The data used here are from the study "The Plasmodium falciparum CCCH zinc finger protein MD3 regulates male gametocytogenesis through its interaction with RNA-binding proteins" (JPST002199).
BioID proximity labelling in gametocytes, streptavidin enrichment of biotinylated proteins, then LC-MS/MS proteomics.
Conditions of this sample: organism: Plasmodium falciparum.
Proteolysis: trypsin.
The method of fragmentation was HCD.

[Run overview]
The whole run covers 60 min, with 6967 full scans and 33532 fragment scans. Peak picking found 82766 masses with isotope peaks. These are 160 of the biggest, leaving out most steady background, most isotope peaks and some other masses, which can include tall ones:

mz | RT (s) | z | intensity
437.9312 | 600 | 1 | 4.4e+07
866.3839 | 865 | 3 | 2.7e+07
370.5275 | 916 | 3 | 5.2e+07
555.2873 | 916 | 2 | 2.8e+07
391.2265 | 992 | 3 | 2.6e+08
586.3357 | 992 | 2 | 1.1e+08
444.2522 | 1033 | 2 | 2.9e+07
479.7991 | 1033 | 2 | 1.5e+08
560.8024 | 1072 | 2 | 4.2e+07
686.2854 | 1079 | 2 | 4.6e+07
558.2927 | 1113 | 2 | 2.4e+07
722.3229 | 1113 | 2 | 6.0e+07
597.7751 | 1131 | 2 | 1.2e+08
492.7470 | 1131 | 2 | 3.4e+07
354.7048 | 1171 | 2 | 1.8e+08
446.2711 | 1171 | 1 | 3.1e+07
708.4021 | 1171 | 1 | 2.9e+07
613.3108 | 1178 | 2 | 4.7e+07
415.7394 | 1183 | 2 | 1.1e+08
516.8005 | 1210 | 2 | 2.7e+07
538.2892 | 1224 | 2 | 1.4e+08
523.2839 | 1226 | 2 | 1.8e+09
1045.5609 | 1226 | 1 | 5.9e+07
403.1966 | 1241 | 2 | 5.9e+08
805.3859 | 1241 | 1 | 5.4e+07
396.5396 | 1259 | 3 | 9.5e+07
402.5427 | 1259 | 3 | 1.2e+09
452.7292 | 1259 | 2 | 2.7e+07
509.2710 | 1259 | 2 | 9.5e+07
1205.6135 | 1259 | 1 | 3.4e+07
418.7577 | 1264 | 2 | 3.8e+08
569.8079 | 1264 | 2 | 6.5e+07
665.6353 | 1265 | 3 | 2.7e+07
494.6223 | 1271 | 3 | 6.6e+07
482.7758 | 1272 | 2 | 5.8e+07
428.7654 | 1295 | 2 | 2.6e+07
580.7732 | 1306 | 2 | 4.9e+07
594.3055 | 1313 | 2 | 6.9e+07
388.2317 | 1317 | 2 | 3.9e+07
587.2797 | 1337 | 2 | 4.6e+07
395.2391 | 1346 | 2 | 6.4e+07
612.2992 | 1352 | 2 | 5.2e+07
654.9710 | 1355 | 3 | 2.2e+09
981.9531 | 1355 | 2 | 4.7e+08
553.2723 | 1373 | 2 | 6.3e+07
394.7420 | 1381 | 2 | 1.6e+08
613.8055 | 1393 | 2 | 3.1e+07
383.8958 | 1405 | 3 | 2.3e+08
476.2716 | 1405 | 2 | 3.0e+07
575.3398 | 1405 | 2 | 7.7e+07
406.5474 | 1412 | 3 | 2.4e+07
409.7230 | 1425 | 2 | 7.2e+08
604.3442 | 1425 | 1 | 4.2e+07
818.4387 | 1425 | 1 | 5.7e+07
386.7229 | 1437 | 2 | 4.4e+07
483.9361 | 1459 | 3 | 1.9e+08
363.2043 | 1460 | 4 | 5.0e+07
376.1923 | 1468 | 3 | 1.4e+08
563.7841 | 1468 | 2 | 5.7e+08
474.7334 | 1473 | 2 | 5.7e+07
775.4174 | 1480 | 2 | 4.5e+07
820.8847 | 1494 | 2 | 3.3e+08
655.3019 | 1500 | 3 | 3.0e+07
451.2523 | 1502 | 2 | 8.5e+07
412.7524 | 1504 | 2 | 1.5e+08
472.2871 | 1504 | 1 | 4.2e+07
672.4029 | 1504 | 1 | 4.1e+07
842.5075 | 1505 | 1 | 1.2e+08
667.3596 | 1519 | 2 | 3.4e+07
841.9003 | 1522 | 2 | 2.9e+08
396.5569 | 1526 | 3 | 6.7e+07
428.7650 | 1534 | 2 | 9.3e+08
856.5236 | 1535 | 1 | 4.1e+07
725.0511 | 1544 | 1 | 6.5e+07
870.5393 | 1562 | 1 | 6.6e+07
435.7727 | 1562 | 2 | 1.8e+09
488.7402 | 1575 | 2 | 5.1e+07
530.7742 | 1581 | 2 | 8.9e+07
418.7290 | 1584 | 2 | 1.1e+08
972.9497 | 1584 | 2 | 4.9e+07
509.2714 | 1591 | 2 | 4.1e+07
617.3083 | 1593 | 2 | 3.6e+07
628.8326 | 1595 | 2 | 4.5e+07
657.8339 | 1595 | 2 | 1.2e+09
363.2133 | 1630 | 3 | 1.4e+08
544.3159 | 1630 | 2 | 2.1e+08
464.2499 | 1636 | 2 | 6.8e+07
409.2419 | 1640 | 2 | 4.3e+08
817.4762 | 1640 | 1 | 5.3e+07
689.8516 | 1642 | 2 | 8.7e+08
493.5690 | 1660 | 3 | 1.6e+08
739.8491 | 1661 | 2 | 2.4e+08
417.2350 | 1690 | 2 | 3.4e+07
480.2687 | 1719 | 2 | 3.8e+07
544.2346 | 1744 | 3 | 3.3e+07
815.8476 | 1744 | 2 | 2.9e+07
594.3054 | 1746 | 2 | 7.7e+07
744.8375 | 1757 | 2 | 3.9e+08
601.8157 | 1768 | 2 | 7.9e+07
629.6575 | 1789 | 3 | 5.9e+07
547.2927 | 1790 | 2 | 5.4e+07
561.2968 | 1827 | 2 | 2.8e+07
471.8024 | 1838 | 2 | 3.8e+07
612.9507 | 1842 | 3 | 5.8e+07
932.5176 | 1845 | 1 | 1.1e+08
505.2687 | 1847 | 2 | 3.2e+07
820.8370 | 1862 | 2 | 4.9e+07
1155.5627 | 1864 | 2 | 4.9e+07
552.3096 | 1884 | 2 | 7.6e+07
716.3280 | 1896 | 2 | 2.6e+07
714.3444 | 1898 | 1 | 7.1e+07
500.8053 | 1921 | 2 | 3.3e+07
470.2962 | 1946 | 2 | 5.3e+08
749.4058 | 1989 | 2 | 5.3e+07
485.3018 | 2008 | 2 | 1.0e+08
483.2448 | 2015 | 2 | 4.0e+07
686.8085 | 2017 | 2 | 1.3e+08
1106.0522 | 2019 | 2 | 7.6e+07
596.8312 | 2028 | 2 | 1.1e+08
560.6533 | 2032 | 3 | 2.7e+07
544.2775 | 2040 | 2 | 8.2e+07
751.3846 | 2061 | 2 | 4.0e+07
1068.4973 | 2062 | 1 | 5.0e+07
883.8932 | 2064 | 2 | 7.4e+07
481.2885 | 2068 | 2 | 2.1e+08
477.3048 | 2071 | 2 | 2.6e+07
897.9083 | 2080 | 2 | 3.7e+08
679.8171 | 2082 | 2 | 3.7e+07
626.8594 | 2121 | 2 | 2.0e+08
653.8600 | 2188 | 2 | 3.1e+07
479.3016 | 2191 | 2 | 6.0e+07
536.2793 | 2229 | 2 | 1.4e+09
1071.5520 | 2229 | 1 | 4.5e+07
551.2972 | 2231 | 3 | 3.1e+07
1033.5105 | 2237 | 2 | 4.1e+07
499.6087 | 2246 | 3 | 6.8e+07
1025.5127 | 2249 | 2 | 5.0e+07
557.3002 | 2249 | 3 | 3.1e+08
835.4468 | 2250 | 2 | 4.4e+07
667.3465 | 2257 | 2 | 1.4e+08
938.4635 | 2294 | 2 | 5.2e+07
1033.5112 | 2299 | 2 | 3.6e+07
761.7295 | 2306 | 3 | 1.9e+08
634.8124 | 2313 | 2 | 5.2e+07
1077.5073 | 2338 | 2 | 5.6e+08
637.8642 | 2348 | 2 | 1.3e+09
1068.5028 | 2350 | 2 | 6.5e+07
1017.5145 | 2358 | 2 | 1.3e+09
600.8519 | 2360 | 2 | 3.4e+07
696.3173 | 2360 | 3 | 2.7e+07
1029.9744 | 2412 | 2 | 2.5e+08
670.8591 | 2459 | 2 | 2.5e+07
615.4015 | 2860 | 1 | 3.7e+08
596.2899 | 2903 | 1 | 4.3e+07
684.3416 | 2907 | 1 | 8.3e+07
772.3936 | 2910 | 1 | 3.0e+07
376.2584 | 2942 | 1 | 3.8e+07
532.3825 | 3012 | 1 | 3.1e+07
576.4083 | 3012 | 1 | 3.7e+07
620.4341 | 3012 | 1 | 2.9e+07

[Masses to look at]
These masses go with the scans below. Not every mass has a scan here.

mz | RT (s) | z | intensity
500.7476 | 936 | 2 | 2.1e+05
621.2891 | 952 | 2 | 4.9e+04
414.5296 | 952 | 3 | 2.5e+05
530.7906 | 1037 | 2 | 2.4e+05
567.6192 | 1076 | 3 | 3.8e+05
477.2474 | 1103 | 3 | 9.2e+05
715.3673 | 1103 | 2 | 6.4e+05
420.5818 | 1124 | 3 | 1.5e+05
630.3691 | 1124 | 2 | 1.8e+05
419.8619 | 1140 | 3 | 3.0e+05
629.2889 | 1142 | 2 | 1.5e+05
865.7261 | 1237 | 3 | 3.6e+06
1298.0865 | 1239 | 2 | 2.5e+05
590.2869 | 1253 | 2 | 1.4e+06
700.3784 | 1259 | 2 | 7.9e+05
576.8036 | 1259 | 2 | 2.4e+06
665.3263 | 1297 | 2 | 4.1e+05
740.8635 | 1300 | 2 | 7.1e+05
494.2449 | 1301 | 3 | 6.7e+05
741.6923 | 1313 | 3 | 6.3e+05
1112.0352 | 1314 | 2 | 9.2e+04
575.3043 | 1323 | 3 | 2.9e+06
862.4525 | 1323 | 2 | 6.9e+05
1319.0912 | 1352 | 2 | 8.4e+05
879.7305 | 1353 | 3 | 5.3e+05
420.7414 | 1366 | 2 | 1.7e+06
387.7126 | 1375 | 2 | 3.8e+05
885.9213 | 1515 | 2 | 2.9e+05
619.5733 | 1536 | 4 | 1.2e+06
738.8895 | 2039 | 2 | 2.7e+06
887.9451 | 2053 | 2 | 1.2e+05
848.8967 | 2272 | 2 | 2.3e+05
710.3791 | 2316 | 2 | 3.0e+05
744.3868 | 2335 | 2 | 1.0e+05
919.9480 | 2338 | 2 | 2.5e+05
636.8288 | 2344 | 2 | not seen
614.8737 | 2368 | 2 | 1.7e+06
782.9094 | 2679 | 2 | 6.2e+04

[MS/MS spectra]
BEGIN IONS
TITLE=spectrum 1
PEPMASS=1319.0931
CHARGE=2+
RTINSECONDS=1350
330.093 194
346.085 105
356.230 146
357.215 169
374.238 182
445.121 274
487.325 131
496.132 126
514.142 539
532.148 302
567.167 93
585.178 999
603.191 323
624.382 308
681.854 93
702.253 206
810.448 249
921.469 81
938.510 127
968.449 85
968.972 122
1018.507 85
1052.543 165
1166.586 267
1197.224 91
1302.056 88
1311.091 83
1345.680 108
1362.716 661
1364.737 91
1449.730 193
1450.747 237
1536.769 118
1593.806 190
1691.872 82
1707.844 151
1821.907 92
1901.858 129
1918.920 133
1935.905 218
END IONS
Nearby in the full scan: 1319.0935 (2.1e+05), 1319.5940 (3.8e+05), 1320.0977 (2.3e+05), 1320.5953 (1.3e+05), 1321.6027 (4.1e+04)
What each peak is: 374.238 y3 | 487.325 y4 | 624.382 y5 | 810.448 y7 | 938.510 y8 | 1052.543 y9 | 1166.586 y10 | 1362.716 y12 | 681.854 y12++ | 1449.730 y13 | 1536.769 y14 | 1593.806 y15 | 1707.844 y16 | 1821.907 y17 | 1935.905 y18 | 968.449 y18++ | 330.093 b3 | 445.121 b4 | 532.148 b5 | 603.191 b6 | 702.253 b7 | 356.230 y3-H2O | 357.215 y3-NH3 | 921.469 y8-NH3 | 1345.680 y12-NH3 | 1918.920 y18-NH3 | 514.142 b5-H2O | 585.178 b6-H2O | 346.085 internal-DDD
Proposed sequence: (ac)-GDDDSAVNNNGSSPVNNQGEHIQVK
Certainty: 0.99
Close rivals: n/a

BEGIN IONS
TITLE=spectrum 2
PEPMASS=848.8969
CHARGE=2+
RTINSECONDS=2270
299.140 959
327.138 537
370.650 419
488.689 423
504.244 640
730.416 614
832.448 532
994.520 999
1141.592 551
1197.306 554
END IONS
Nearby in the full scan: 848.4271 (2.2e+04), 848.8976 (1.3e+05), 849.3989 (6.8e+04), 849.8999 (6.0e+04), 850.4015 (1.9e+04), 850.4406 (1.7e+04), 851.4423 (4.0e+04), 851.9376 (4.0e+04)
What each peak is: 504.244 y4 | 730.416 y6 | 994.520 y8 | 1141.592 y9 | 327.138 b2 | 299.140 a2
Proposed sequence: YYNDFYTLLNNEK
Certainty: 0.90
Close rivals: n/a

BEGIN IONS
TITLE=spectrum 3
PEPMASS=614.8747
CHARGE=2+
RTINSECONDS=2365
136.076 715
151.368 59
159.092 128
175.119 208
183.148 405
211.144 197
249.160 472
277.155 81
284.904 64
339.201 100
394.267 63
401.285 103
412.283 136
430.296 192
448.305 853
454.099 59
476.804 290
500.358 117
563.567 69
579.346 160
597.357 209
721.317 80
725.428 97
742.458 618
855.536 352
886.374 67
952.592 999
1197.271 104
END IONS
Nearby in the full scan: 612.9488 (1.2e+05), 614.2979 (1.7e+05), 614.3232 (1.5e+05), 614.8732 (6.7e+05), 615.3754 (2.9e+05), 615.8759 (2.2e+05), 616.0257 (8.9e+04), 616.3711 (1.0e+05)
What each peak is: 175.119 y1 | 401.285 y3 | 500.358 y4 | 742.458 y6 | 855.536 y7 | 952.592 y8 | 476.804 y8++ | 277.155 b2 | 725.428 y6-NH3 | 249.160 a2 | 183.148 internal-PL-CO | 211.144 internal-PL | 339.201 internal-PLQ | 136.076 immonium Y
Proposed sequence: IYPLQNVLIR
Certainty: 0.99
Close rivals: n/a

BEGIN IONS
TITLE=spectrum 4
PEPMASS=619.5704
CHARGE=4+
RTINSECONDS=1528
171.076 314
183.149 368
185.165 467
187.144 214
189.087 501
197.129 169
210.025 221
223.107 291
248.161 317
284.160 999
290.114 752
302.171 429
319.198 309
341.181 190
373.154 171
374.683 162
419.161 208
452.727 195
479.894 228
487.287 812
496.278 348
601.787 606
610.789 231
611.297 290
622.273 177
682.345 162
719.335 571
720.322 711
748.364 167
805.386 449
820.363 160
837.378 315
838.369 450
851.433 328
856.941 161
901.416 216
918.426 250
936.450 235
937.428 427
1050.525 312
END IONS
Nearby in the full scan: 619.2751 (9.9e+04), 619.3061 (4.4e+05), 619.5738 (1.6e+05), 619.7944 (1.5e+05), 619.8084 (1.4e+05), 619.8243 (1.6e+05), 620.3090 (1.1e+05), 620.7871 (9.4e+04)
What each peak is: none made
Proposed sequence: no peptide assigned

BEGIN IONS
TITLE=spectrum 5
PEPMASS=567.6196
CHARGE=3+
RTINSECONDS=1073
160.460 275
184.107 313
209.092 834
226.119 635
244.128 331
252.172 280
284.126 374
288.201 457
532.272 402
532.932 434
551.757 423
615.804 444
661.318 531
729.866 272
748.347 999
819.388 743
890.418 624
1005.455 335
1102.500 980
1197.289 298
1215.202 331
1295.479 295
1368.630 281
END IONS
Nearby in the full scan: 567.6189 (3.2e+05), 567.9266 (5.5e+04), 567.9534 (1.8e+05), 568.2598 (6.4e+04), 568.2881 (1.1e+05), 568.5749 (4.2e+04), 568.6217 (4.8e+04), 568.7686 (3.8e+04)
What each peak is: 288.201 y2 | 532.272 y4 | 661.318 y5 | 748.347 y6 | 819.388 y7 | 890.418 y8 | 1005.455 y9 | 1102.500 y10 | 551.757 y10++ | 615.804 y11++ | 729.866 y13++ | 226.119 b2-NH3 | 244.128 internal-DK | 284.126 internal-PDA
Proposed sequence: NKIDKPDAASEDELR
Certainty: 0.99
Close rivals: n/a

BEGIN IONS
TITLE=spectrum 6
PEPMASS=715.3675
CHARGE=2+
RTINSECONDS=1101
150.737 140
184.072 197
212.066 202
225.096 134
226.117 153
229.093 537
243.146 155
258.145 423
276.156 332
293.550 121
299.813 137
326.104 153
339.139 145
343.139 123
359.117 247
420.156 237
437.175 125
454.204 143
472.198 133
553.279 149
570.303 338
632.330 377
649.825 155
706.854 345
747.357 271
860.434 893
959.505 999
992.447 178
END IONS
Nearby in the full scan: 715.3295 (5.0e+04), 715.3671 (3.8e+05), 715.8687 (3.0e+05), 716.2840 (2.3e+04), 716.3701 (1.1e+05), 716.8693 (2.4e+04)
What each peak is: 276.156 y2 | 632.330 y5 | 747.357 y6 | 860.434 y7 | 959.505 y8 | 229.093 b2 | 343.139 b3 | 570.303 b5 | 258.145 y2-H2O | 649.825 y11-NH3++ | 212.066 b2-NH3 | 326.104 b3-NH3 | 454.204 b4-NH3 | 553.279 b5-NH3 | 706.854 p-NH3++ | 243.146 internal-NK
Proposed sequence: NNNKVIDNEIEK
Certainty: 0.99
Close rivals: n/a

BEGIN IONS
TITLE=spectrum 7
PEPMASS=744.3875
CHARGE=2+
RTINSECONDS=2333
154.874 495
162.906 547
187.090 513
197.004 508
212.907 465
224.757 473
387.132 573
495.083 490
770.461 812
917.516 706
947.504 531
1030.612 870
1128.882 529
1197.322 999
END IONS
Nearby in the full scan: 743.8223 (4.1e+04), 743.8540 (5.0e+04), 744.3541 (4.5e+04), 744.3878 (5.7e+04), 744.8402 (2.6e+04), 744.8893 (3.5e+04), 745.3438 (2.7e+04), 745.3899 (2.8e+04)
What each peak is: 770.461 y7 | 917.516 y8 | 1030.612 y9 | 387.132 b3
Proposed sequence: C(cam)PEALFNPTLIGR
Certainty: 0.90
Close rivals: n/a

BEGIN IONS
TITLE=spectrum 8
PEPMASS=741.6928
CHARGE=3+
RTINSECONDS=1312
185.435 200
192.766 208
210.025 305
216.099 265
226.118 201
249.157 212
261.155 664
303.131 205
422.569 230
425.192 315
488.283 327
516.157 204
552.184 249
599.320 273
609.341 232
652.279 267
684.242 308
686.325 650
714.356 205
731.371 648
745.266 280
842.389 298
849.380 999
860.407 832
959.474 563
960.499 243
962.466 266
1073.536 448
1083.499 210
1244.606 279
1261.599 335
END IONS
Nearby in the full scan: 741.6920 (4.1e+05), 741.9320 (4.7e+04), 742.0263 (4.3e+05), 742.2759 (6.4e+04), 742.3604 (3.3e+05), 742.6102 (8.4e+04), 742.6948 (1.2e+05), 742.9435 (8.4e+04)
What each peak is: 261.155 y2 | 488.283 y4 | 731.371 y6 | 860.407 y7 | 959.474 y8 | 1261.599 y11 | 686.325 b6 | 849.380 b7 | 425.192 b7++ | 962.466 b8 | 599.320 y5-H2O | 842.389 y7-H2O | 226.118 b2-NH3 | 216.099 internal-SQ | 303.131 internal-STN
Proposed sequence: NKNNSQYISTNVENENLNK
Certainty: 0.99
Close rivals: n/a

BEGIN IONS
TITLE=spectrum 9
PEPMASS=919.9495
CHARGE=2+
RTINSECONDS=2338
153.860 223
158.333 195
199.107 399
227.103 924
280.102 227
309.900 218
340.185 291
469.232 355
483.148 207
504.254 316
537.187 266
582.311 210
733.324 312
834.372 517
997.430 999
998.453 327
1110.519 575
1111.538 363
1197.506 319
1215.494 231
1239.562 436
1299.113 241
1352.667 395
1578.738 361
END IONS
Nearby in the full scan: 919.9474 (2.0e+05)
What each peak is: 504.254 y4 | 733.324 y6 | 834.372 y7 | 997.430 y8 | 1110.519 y9 | 1239.562 y10 | 1578.738 y13 | 199.107 internal-PE-CO | 227.103 internal-PE | 340.185 internal-PEL | 469.232 internal-PELE | 582.311 internal-PELEL
Proposed sequence: LFPELELYTNDQNSR
Certainty: 0.99
Close rivals: n/a

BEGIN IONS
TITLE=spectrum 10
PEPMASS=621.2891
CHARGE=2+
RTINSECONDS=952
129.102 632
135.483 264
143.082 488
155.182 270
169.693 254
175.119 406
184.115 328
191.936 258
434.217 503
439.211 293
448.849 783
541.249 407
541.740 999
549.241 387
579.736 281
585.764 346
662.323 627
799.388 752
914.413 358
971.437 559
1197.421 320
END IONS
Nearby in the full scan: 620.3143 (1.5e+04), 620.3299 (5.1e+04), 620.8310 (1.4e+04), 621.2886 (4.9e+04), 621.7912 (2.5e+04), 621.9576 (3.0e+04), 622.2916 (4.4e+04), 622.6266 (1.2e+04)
What each peak is: 175.119 y1 | 434.217 y3 | 549.241 y4 | 662.323 y5 | 799.388 y6 | 914.413 y7 | 971.437 y8 | 585.764 y10++ | 143.082 b2 | 541.249 y9-H2O++ | 541.740 y9-NH3++
Proposed sequence: AAQGDHLDC(cam)VR
Certainty: 0.99
Close rivals: n/a

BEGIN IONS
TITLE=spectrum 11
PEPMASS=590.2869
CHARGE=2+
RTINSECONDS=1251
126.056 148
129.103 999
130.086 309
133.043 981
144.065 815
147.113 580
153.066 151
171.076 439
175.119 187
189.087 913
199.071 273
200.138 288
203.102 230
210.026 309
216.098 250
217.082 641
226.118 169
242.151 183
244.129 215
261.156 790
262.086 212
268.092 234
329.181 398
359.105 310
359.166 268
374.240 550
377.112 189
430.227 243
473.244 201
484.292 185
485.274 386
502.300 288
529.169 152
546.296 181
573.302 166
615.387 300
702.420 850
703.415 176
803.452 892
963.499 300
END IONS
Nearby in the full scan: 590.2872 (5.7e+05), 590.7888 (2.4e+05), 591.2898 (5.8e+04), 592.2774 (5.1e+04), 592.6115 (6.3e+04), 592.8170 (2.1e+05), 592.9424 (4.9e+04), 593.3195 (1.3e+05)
What each peak is: 147.113 y1 | 261.156 y2 | 374.240 y3 | 502.300 y4 | 615.387 y5 | 702.420 y6 | 803.452 y7 | 963.499 y8 | 217.082 b2 | 377.112 b3 | 129.103 y1-H2O | 130.086 y1-NH3 | 244.129 y2-NH3 | 485.274 y4-NH3 | 473.244 y8-H2O++ | 199.071 b2-H2O | 359.105 b3-H2O | 189.087 a2 | 242.151 internal-IQ | 262.086 internal-TC(cam) | 329.181 internal-SIQ | 430.227 internal-TSIQ | 133.043 immonium C(cam)
Proposed sequence: DTC(cam)TSIQINK
Certainty: 0.99
Close rivals: n/a

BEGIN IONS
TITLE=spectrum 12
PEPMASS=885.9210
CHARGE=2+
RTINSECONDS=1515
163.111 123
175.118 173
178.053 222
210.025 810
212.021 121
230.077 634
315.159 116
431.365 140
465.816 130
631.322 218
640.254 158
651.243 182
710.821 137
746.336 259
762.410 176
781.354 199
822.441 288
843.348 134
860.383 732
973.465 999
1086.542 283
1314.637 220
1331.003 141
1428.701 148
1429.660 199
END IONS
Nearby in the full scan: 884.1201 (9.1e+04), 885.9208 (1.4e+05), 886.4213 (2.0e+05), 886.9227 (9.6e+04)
What each peak is: 175.118 y1 | 631.322 y5 | 746.336 y6 | 860.383 y7 | 973.465 y8 | 1086.542 y9 | 1314.637 y11 | 230.077 b2 | 843.348 y7-NH3 | 781.354 b7-NH3
Proposed sequence: DNINNNIINDENNVR
Certainty: 0.99
Close rivals: n/a

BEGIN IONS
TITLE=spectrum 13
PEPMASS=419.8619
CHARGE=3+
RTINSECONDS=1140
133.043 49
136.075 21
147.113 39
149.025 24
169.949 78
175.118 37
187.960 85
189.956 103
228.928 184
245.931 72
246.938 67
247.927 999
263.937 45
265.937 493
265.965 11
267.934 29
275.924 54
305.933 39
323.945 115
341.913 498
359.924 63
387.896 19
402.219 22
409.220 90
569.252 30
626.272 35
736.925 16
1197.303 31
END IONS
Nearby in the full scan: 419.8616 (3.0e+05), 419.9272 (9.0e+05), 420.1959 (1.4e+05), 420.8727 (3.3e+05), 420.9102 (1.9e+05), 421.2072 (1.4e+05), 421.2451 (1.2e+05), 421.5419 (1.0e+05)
What each peak is: 175.118 y1 | 409.220 y3 | 569.252 y4 | 626.272 y5 | 402.219 b3 | 133.043 a1
Proposed sequence: C(cam)KLTEGC(cam)SFR
Certainty: 0.90
Close rivals: n/a

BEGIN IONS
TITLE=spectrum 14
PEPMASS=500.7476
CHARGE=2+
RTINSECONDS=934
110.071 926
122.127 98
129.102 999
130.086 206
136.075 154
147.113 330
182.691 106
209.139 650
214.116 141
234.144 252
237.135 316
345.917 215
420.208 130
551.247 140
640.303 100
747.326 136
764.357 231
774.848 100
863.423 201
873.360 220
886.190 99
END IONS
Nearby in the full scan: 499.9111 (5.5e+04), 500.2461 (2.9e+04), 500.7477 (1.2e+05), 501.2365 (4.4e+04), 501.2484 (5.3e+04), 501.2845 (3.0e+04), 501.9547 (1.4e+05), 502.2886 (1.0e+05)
What each peak is: 147.113 y1 | 234.144 y2 | 420.208 y4 | 551.247 y5 | 764.357 y7 | 863.423 y8 | 237.135 b2 | 129.102 y1-H2O | 130.086 y1-NH3 | 747.326 y7-NH3 | 209.139 a2 | 214.116 internal-VN | 110.071 immonium H
Proposed sequence: HVNVMGESK
Certainty: 0.99
Close rivals: n/a

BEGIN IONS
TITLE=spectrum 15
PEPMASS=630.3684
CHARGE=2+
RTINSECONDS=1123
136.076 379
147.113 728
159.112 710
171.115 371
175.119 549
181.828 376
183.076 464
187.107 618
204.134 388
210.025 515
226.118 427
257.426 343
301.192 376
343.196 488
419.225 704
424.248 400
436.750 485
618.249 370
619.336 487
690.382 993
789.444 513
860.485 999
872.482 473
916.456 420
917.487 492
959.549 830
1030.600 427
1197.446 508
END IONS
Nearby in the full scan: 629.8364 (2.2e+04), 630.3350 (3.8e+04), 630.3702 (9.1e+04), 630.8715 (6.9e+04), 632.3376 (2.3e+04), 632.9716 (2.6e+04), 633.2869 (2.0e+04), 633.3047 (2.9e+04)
What each peak is: 147.113 y1 | 204.134 y2 | 419.225 y4 | 619.336 y6 | 690.382 y7 | 789.444 y8 | 860.485 y9 | 959.549 y10 | 1030.600 y11 | 301.192 b3 | 187.107 y2-NH3 | 343.196 internal-TAVA
Proposed sequence: KTAVAVATVTNGK
Certainty: 0.99
Close rivals: n/a

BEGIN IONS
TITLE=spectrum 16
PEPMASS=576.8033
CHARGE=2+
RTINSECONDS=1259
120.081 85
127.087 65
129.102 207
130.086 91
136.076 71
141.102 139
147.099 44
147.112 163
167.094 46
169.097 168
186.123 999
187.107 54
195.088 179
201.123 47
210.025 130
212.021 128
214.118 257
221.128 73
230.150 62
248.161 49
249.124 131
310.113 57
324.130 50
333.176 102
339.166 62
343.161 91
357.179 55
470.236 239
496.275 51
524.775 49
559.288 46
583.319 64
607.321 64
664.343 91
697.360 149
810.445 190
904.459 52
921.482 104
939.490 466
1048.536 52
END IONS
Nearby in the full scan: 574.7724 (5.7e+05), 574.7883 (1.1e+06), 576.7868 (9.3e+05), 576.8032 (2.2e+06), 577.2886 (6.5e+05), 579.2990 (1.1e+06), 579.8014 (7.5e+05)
What each peak is: 147.112 y1 | 333.176 y3 | 470.236 y4 | 583.319 y5 | 697.360 y6 | 810.445 y7 | 939.490 y8 | 214.118 b2 | 343.161 b3 | 129.102 y1-H2O | 130.086 y1-NH3 | 921.482 y8-H2O | 186.123 a2 | 167.094 internal-HG-CO | 195.088 internal-HG | 324.130 internal-HGE | 339.166 internal-ELN-H2O | 357.179 internal-ELN
Proposed sequence: NVELNIHGEK
Certainty: 0.99
Close rivals: n/a

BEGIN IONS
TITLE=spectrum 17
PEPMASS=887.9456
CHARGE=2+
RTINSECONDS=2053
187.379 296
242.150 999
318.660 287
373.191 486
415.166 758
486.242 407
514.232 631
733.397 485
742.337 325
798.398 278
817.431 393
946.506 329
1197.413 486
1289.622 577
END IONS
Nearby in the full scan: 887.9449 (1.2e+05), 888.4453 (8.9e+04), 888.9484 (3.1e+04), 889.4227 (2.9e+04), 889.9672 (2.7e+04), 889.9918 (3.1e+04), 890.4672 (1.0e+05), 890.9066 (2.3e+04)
What each peak is: 733.397 y6 | 946.506 y8 | 1289.622 y11 | 242.150 b2 | 373.191 b3
Proposed sequence: LQMINNDNVNEMVLK
Certainty: 0.90
Close rivals: n/a

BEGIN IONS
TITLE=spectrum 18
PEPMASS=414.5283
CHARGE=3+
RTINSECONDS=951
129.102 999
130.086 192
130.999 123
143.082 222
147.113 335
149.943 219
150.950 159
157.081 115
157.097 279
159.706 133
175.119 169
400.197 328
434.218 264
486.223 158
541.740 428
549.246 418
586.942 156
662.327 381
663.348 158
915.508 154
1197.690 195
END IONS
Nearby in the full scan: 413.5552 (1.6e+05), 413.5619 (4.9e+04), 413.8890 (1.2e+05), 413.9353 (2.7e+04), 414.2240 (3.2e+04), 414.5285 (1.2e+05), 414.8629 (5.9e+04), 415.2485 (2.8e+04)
The same neutral mass as scan 10, in a different charge state and at about the same time. The peaks in common include scan 10's b2, y1, y3, y4 and y5.
What each peak is: 175.119 y1 | 434.218 y3 | 549.246 y4 | 662.327 y5 | 400.197 y6++ | 486.223 y8++ | 143.082 b2 | 541.740 y9-NH3++
Proposed sequence: AAQGDHLDC(cam)VR
Certainty: 0.99
Close rivals: n/a

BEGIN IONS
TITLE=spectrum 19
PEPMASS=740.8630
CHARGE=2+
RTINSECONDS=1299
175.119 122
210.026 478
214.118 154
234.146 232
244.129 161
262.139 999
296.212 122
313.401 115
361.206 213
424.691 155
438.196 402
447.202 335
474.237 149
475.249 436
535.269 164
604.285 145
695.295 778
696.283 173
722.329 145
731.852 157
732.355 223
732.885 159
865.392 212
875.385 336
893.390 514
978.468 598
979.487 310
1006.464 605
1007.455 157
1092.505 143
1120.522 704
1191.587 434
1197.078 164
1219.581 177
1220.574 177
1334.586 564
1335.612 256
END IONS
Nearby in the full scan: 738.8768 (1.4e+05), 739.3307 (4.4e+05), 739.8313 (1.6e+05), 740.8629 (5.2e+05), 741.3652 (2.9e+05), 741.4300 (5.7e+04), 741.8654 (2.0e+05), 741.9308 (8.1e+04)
What each peak is: 262.139 y2 | 361.206 y3 | 475.249 y4 | 535.269 b4 | 695.295 b5 | 893.390 b7 | 447.202 b7++ | 1006.464 b8 | 1120.522 b9 | 1219.581 b10 | 244.129 y2-H2O | 1092.505 y9-NH3 | 875.385 b7-H2O | 438.196 b7-H2O++ | 865.392 a7 | 1191.587 a10 | 731.852 p-H2O++ | 732.355 p-NH3++ | 214.118 internal-NV | 1220.574 b10 13C
Proposed sequence: NRTYC(cam)PTINVDK
Certainty: 0.98
Close rivals: n/a

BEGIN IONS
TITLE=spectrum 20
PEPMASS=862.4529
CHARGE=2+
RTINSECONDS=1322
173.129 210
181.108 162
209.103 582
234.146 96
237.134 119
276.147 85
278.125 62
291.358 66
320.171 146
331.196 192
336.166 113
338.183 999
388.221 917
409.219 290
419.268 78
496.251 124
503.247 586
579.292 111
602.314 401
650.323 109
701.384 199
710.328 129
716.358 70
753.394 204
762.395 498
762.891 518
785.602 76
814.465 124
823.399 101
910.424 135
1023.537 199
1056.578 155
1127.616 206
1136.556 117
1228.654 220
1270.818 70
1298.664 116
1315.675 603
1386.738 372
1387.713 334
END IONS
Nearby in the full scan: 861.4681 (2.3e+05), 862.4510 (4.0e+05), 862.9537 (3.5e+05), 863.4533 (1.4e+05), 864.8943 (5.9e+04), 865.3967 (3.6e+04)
What each peak is: 234.146 y2 | 331.196 y3 | 388.221 y4 | 503.247 y5 | 602.314 y6 | 701.384 y7 | 814.465 y8 | 1056.578 y10 | 1127.616 y11 | 1228.654 y12 | 1315.675 y13 | 1386.738 y14 | 762.395 y15++ | 338.183 b3 | 409.219 b4 | 496.251 b5 | 910.424 b9 | 1023.537 b10 | 1298.664 y13-NH3 | 753.394 y15-H2O++ | 320.171 b3-H2O | 579.292 b6-H2O | 650.323 b7-H2O | 173.129 a2 | 181.108 internal-HA-CO | 209.103 internal-HA | 237.134 internal-VH | 762.891 y15++ 13C
Proposed sequence: TVHASTANQLVVDGPSK
Certainty: 0.99
Close rivals: n/a

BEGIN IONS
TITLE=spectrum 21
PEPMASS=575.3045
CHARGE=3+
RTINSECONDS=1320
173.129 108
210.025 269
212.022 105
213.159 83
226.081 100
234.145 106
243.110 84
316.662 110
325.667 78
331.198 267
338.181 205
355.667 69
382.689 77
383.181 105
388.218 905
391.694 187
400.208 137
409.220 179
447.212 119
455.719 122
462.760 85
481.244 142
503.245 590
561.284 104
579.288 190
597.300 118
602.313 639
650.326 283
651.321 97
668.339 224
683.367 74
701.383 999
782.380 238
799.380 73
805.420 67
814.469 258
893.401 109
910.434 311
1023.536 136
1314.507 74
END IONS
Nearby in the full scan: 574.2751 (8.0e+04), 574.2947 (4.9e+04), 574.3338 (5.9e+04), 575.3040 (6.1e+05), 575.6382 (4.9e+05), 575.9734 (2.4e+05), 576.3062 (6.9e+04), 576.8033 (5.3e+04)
The same neutral mass as scan 20, at another charge and at about the same time. Shared peaks include scan 20's b9, y2, y3, y4, y5, y6, y7 and y8.
What each peak is: 234.145 y2 | 331.198 y3 | 388.218 y4 | 503.245 y5 | 602.313 y6 | 701.383 y7 | 814.469 y8 | 338.181 b3 | 409.220 b4 | 597.300 b6 | 668.339 b7 | 782.380 b8 | 391.694 b8++ | 910.434 b9 | 455.719 b9++ | 683.367 y7-H2O | 462.760 y9-H2O++ | 579.288 b6-H2O | 650.326 b7-H2O | 325.667 b7-H2O++ | 382.689 b8-H2O++ | 383.181 b8-NH3++ | 893.401 b9-NH3 | 447.212 b9-NH3++ | 173.129 a2 | 213.159 internal-LV | 243.110 internal-NQ
Proposed sequence: TVHASTANQLVVDGPSK
Certainty: 0.99
Close rivals: n/a

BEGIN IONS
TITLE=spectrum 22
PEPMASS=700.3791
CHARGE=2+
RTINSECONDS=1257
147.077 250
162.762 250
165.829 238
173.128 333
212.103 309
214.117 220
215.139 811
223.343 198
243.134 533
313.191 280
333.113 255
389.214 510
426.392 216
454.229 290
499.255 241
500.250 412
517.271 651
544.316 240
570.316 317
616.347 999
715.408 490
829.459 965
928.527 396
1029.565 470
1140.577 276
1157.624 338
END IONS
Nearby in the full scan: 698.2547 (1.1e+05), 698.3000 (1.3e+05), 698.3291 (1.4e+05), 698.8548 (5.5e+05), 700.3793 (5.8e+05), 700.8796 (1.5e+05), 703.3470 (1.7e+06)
What each peak is: 389.214 y3 | 517.271 y4 | 616.347 y5 | 715.408 y6 | 829.459 y7 | 928.527 y8 | 1029.565 y9 | 1157.624 y10 | 243.134 b2 | 500.250 y4-NH3 | 570.316 y10-H2O++ | 454.229 b4-H2O | 215.139 a2 | 214.117 internal-VN
Proposed sequence: LEQTVNVVQNQK
Certainty: 0.99
Close rivals: n/a

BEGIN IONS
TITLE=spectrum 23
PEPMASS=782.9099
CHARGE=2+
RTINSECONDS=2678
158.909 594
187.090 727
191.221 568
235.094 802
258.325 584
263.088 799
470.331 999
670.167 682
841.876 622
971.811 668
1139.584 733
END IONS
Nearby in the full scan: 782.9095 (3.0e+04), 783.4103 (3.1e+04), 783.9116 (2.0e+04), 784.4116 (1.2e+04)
What each peak is: 470.331 y4 | 263.088 b2 | 235.094 a2
Proposed sequence: MMLEDFNTLPLIK
Certainty: 0.60
Close rivals: n/a

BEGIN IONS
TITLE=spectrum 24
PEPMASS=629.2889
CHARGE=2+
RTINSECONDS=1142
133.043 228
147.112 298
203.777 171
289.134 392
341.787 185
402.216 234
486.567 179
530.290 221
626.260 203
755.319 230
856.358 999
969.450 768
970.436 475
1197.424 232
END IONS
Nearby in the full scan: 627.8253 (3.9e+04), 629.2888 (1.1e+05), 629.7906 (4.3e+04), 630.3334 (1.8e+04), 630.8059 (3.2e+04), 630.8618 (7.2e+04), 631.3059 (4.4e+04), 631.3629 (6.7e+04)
What each peak is: 626.260 y5 | 755.319 y6 | 856.358 y7 | 969.450 y8 | 289.134 b2 | 402.216 b3 | 133.043 a1
Proposed sequence: C(cam)KLTEGC(cam)SFR
Certainty: 0.90
Close rivals: n/a

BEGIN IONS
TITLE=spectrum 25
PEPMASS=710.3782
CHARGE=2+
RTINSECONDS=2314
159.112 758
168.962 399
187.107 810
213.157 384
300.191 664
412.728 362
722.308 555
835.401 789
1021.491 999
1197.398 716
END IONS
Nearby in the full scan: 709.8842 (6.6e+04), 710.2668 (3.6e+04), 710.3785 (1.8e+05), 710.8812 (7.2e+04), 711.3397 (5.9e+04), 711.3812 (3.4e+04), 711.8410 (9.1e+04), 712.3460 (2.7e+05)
What each peak is: 722.308 y7 | 835.401 y8 | 1021.491 y10 | 187.107 b2 | 300.191 b3 | 159.112 a2 | 213.157 internal-VL
Proposed sequence: SVLVSVLSACGQEK
Certainty: 0.90
Close rivals: n/a

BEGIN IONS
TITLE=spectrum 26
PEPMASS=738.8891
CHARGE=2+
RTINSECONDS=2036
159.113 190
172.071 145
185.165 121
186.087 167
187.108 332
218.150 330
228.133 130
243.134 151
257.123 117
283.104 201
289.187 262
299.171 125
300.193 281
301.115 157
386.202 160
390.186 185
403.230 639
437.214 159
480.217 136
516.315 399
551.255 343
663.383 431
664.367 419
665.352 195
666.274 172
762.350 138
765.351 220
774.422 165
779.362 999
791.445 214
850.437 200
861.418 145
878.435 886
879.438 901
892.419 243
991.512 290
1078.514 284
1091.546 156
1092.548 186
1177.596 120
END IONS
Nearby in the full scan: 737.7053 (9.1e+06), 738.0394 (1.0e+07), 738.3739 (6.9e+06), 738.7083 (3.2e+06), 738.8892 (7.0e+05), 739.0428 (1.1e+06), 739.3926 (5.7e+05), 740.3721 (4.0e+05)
Compared with scan 25, this peptide measures about 57.02 Da heavier. Recurring here: scan 25's b2 and b3. Shifted by that mass: that scan's y8 to 892.419, y10 to 1078.514.
What each peak is: 892.419 y8 | 1078.514 y10 | 1177.596 y11 | 187.108 b2 | 300.193 b3 | 386.202 y3-H2O | 159.113 a2
Proposed sequence: SVLVSVLSAC(cam)GQEK
Certainty: 0.90
Close rivals: n/a

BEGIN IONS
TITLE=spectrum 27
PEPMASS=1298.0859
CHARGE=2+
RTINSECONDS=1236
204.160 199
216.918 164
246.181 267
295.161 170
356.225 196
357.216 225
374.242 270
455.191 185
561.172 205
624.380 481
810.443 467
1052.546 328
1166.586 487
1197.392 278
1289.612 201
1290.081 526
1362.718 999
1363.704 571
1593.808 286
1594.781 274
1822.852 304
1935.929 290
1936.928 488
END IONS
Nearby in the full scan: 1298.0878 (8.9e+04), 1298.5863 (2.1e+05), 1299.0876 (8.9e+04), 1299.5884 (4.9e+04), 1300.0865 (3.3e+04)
Compared with scan 1, this peptide measures about 42.01 Da lighter. Recurring here: that scan's y3, y5, y7, y9, y10, y12, y15 and y18. Moved by the same mass: that scan's b6 to 561.172.
What each peak is: 246.181 y2 | 374.242 y3 | 624.380 y5 | 810.443 y7 | 1052.546 y9 | 1166.586 y10 | 1362.718 y12 | 1593.808 y15 | 1935.929 y18 | 561.172 b6 | 357.216 y3-NH3 | 1936.928 y18 13C
Proposed sequence: GDDDSAVNNNGSSPVNNQGEHIQVK
Certainty: 0.90
Close rivals: n/a

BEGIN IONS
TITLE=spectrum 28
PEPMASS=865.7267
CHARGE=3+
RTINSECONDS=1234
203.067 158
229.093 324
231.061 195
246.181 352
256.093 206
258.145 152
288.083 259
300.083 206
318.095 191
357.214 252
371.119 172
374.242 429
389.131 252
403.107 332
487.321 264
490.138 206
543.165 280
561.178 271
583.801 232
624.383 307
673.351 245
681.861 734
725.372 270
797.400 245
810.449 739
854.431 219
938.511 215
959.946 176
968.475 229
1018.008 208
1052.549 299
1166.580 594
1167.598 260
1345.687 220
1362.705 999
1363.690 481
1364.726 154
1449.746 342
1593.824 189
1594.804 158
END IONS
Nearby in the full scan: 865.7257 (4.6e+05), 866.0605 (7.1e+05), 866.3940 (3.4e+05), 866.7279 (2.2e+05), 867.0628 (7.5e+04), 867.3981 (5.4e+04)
Same neutral mass as scan 27, at another charge and at about the same time. Recurring here: that scan's y2, y3, y5, y7, y9, y10, y12 and y15.
What each peak is: 246.181 y2 | 374.242 y3 | 487.321 y4 | 624.383 y5 | 810.449 y7 | 938.511 y8 | 1052.549 y9 | 1166.580 y10 | 583.801 y10++ | 1362.705 y12 | 681.861 y12++ | 1449.746 y13 | 725.372 y13++ | 1593.824 y15 | 797.400 y15++ | 854.431 y16++ | 968.475 y18++ | 1018.008 y19++ | 288.083 b3 | 403.107 b4 | 490.138 b5 | 561.178 b6 | 357.214 y3-NH3 | 1345.687 y12-NH3 | 673.351 y12-NH3++ | 959.946 y18-NH3++ | 543.165 b6-H2O | 203.067 internal-DS | 229.093 internal-NN | 231.061 internal-DD | 258.145 internal-SAV | 300.083 internal-DDS-H2O | 318.095 internal-DDS | 389.131 internal-DDSA
Proposed sequence: GDDDSAVNNNGSSPVNNQGEHIQVK
Certainty: 0.99
Close rivals: n/a

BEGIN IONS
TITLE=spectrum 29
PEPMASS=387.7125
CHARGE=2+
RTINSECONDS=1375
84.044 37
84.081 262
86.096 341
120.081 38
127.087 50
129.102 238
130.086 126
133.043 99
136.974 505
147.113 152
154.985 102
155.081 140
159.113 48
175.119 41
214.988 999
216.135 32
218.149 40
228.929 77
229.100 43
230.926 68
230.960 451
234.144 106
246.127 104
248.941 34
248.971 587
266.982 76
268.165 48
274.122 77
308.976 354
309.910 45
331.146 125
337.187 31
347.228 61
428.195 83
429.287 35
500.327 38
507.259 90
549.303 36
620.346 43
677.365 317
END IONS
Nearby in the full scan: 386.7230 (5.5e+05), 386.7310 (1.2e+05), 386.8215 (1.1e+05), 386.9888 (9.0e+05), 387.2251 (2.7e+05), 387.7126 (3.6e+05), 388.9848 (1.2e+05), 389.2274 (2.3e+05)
What each peak is: 147.113 y1 | 234.144 y2 | 347.228 y3 | 507.259 y4 | 620.346 y5 | 677.365 y6 | 155.081 b2 | 268.165 b3 | 428.195 b4 | 129.102 y1-H2O | 130.086 y1-NH3 | 216.135 y2-H2O | 127.087 a2 | 331.146 internal-GLC(cam) | 84.081 immonium K-NH3 | 86.096 immonium L/I | 133.043 immonium C(cam)
Proposed sequence: PGLC(cam)LSK
Certainty: 0.98
Close rivals: n/a

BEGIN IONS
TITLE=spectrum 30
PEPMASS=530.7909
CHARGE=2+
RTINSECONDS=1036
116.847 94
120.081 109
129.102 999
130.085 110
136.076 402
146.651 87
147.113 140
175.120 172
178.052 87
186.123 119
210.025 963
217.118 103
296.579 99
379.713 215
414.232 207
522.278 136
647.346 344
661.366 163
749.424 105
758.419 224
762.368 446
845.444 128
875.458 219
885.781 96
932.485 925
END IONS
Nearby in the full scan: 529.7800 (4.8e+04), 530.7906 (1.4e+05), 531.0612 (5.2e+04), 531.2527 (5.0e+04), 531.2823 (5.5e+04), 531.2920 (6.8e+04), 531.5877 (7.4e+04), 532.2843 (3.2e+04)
What each peak is: 175.120 y1 | 647.346 y6 | 762.368 y7 | 875.458 y8 | 932.485 y9 | 186.123 b2 | 414.232 b4 | 522.278 p-NH3++
Proposed sequence: KGIDINSGTR
Certainty: 0.99
Close rivals: n/a

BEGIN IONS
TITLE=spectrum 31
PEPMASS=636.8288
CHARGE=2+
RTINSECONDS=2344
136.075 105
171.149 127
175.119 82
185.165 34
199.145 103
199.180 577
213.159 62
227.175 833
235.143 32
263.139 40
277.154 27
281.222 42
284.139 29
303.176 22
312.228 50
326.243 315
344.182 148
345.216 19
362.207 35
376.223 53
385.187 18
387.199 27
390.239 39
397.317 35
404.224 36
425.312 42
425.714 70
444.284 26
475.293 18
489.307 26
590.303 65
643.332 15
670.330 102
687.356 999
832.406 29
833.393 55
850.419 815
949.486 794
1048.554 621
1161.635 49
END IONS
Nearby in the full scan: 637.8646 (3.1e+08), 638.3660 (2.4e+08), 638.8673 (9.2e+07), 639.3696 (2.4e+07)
What each peak is: none made
Proposed sequence: unknown

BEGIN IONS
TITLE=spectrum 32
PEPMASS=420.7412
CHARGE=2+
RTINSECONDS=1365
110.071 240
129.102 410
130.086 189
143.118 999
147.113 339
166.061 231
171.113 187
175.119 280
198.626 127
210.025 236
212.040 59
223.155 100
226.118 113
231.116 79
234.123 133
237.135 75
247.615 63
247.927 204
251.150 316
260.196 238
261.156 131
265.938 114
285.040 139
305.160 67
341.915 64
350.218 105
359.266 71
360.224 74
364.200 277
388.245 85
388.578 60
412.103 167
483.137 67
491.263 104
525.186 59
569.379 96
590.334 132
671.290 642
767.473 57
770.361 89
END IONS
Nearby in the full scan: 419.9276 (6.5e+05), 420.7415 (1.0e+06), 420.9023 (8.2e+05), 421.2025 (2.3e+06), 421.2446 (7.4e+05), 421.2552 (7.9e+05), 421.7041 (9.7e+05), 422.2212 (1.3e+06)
What each peak is: 147.113 y1 | 261.156 y2 | 360.224 y3 | 491.263 y4 | 590.334 y5 | 364.200 y6++ | 251.150 b2 | 350.218 b3 | 129.102 y1-H2O | 130.086 y1-NH3 | 223.155 a2 | 110.071 immonium H
Proposed sequence: IHVMVNK
Certainty: 0.99
Close rivals: n/a

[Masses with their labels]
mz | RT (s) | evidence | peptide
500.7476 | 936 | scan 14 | HVNVMGESK
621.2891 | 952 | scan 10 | AAQGDHLDC(cam)VR
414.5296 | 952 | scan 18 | AAQGDHLDC(cam)VR
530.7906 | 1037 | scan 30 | KGIDINSGTR
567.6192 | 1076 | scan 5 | NKIDKPDAASEDELR
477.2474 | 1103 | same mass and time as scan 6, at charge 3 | NNNKVIDNEIEK
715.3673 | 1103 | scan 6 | NNNKVIDNEIEK
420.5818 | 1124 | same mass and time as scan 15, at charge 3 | KTAVAVATVTNGK
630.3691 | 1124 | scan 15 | KTAVAVATVTNGK
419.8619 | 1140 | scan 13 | C(cam)KLTEGC(cam)SFR
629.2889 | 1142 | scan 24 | C(cam)KLTEGC(cam)SFR
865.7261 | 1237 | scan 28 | GDDDSAVNNNGSSPVNNQGEHIQVK
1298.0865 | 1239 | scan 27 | GDDDSAVNNNGSSPVNNQGEHIQVK
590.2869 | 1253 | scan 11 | DTC(cam)TSIQINK
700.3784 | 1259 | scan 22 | LEQTVNVVQNQK
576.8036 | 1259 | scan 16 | NVELNIHGEK
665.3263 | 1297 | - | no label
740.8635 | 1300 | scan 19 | NRTYC(cam)PTINVDK
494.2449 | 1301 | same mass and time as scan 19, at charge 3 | NRTYC(cam)PTINVDK
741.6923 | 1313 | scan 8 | NKNNSQYISTNVENENLNK
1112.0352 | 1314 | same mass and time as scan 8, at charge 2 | NKNNSQYISTNVENENLNK
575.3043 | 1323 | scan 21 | TVHASTANQLVVDGPSK
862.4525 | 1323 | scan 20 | TVHASTANQLVVDGPSK
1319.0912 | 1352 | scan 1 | (ac)-GDDDSAVNNNGSSPVNNQGEHIQVK
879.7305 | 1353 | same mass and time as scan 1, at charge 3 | (ac)-GDDDSAVNNNGSSPVNNQGEHIQVK
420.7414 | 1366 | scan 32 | IHVMVNK
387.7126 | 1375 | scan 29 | PGLC(cam)LSK
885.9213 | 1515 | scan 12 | DNINNNIINDENNVR
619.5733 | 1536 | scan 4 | no label
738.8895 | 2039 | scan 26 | SVLVSVLSAC(cam)GQEK
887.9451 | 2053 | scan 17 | LQMINNDNVNEMVLK
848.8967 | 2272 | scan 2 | YYNDFYTLLNNEK
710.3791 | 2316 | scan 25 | SVLVSVLSACGQEK
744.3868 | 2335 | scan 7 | C(cam)PEALFNPTLIGR
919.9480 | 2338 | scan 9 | LFPELELYTNDQNSR
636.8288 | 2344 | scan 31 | no label
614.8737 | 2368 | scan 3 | IYPLQNVLIR
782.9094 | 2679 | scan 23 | MMLEDFNTLPLIK (uncertain)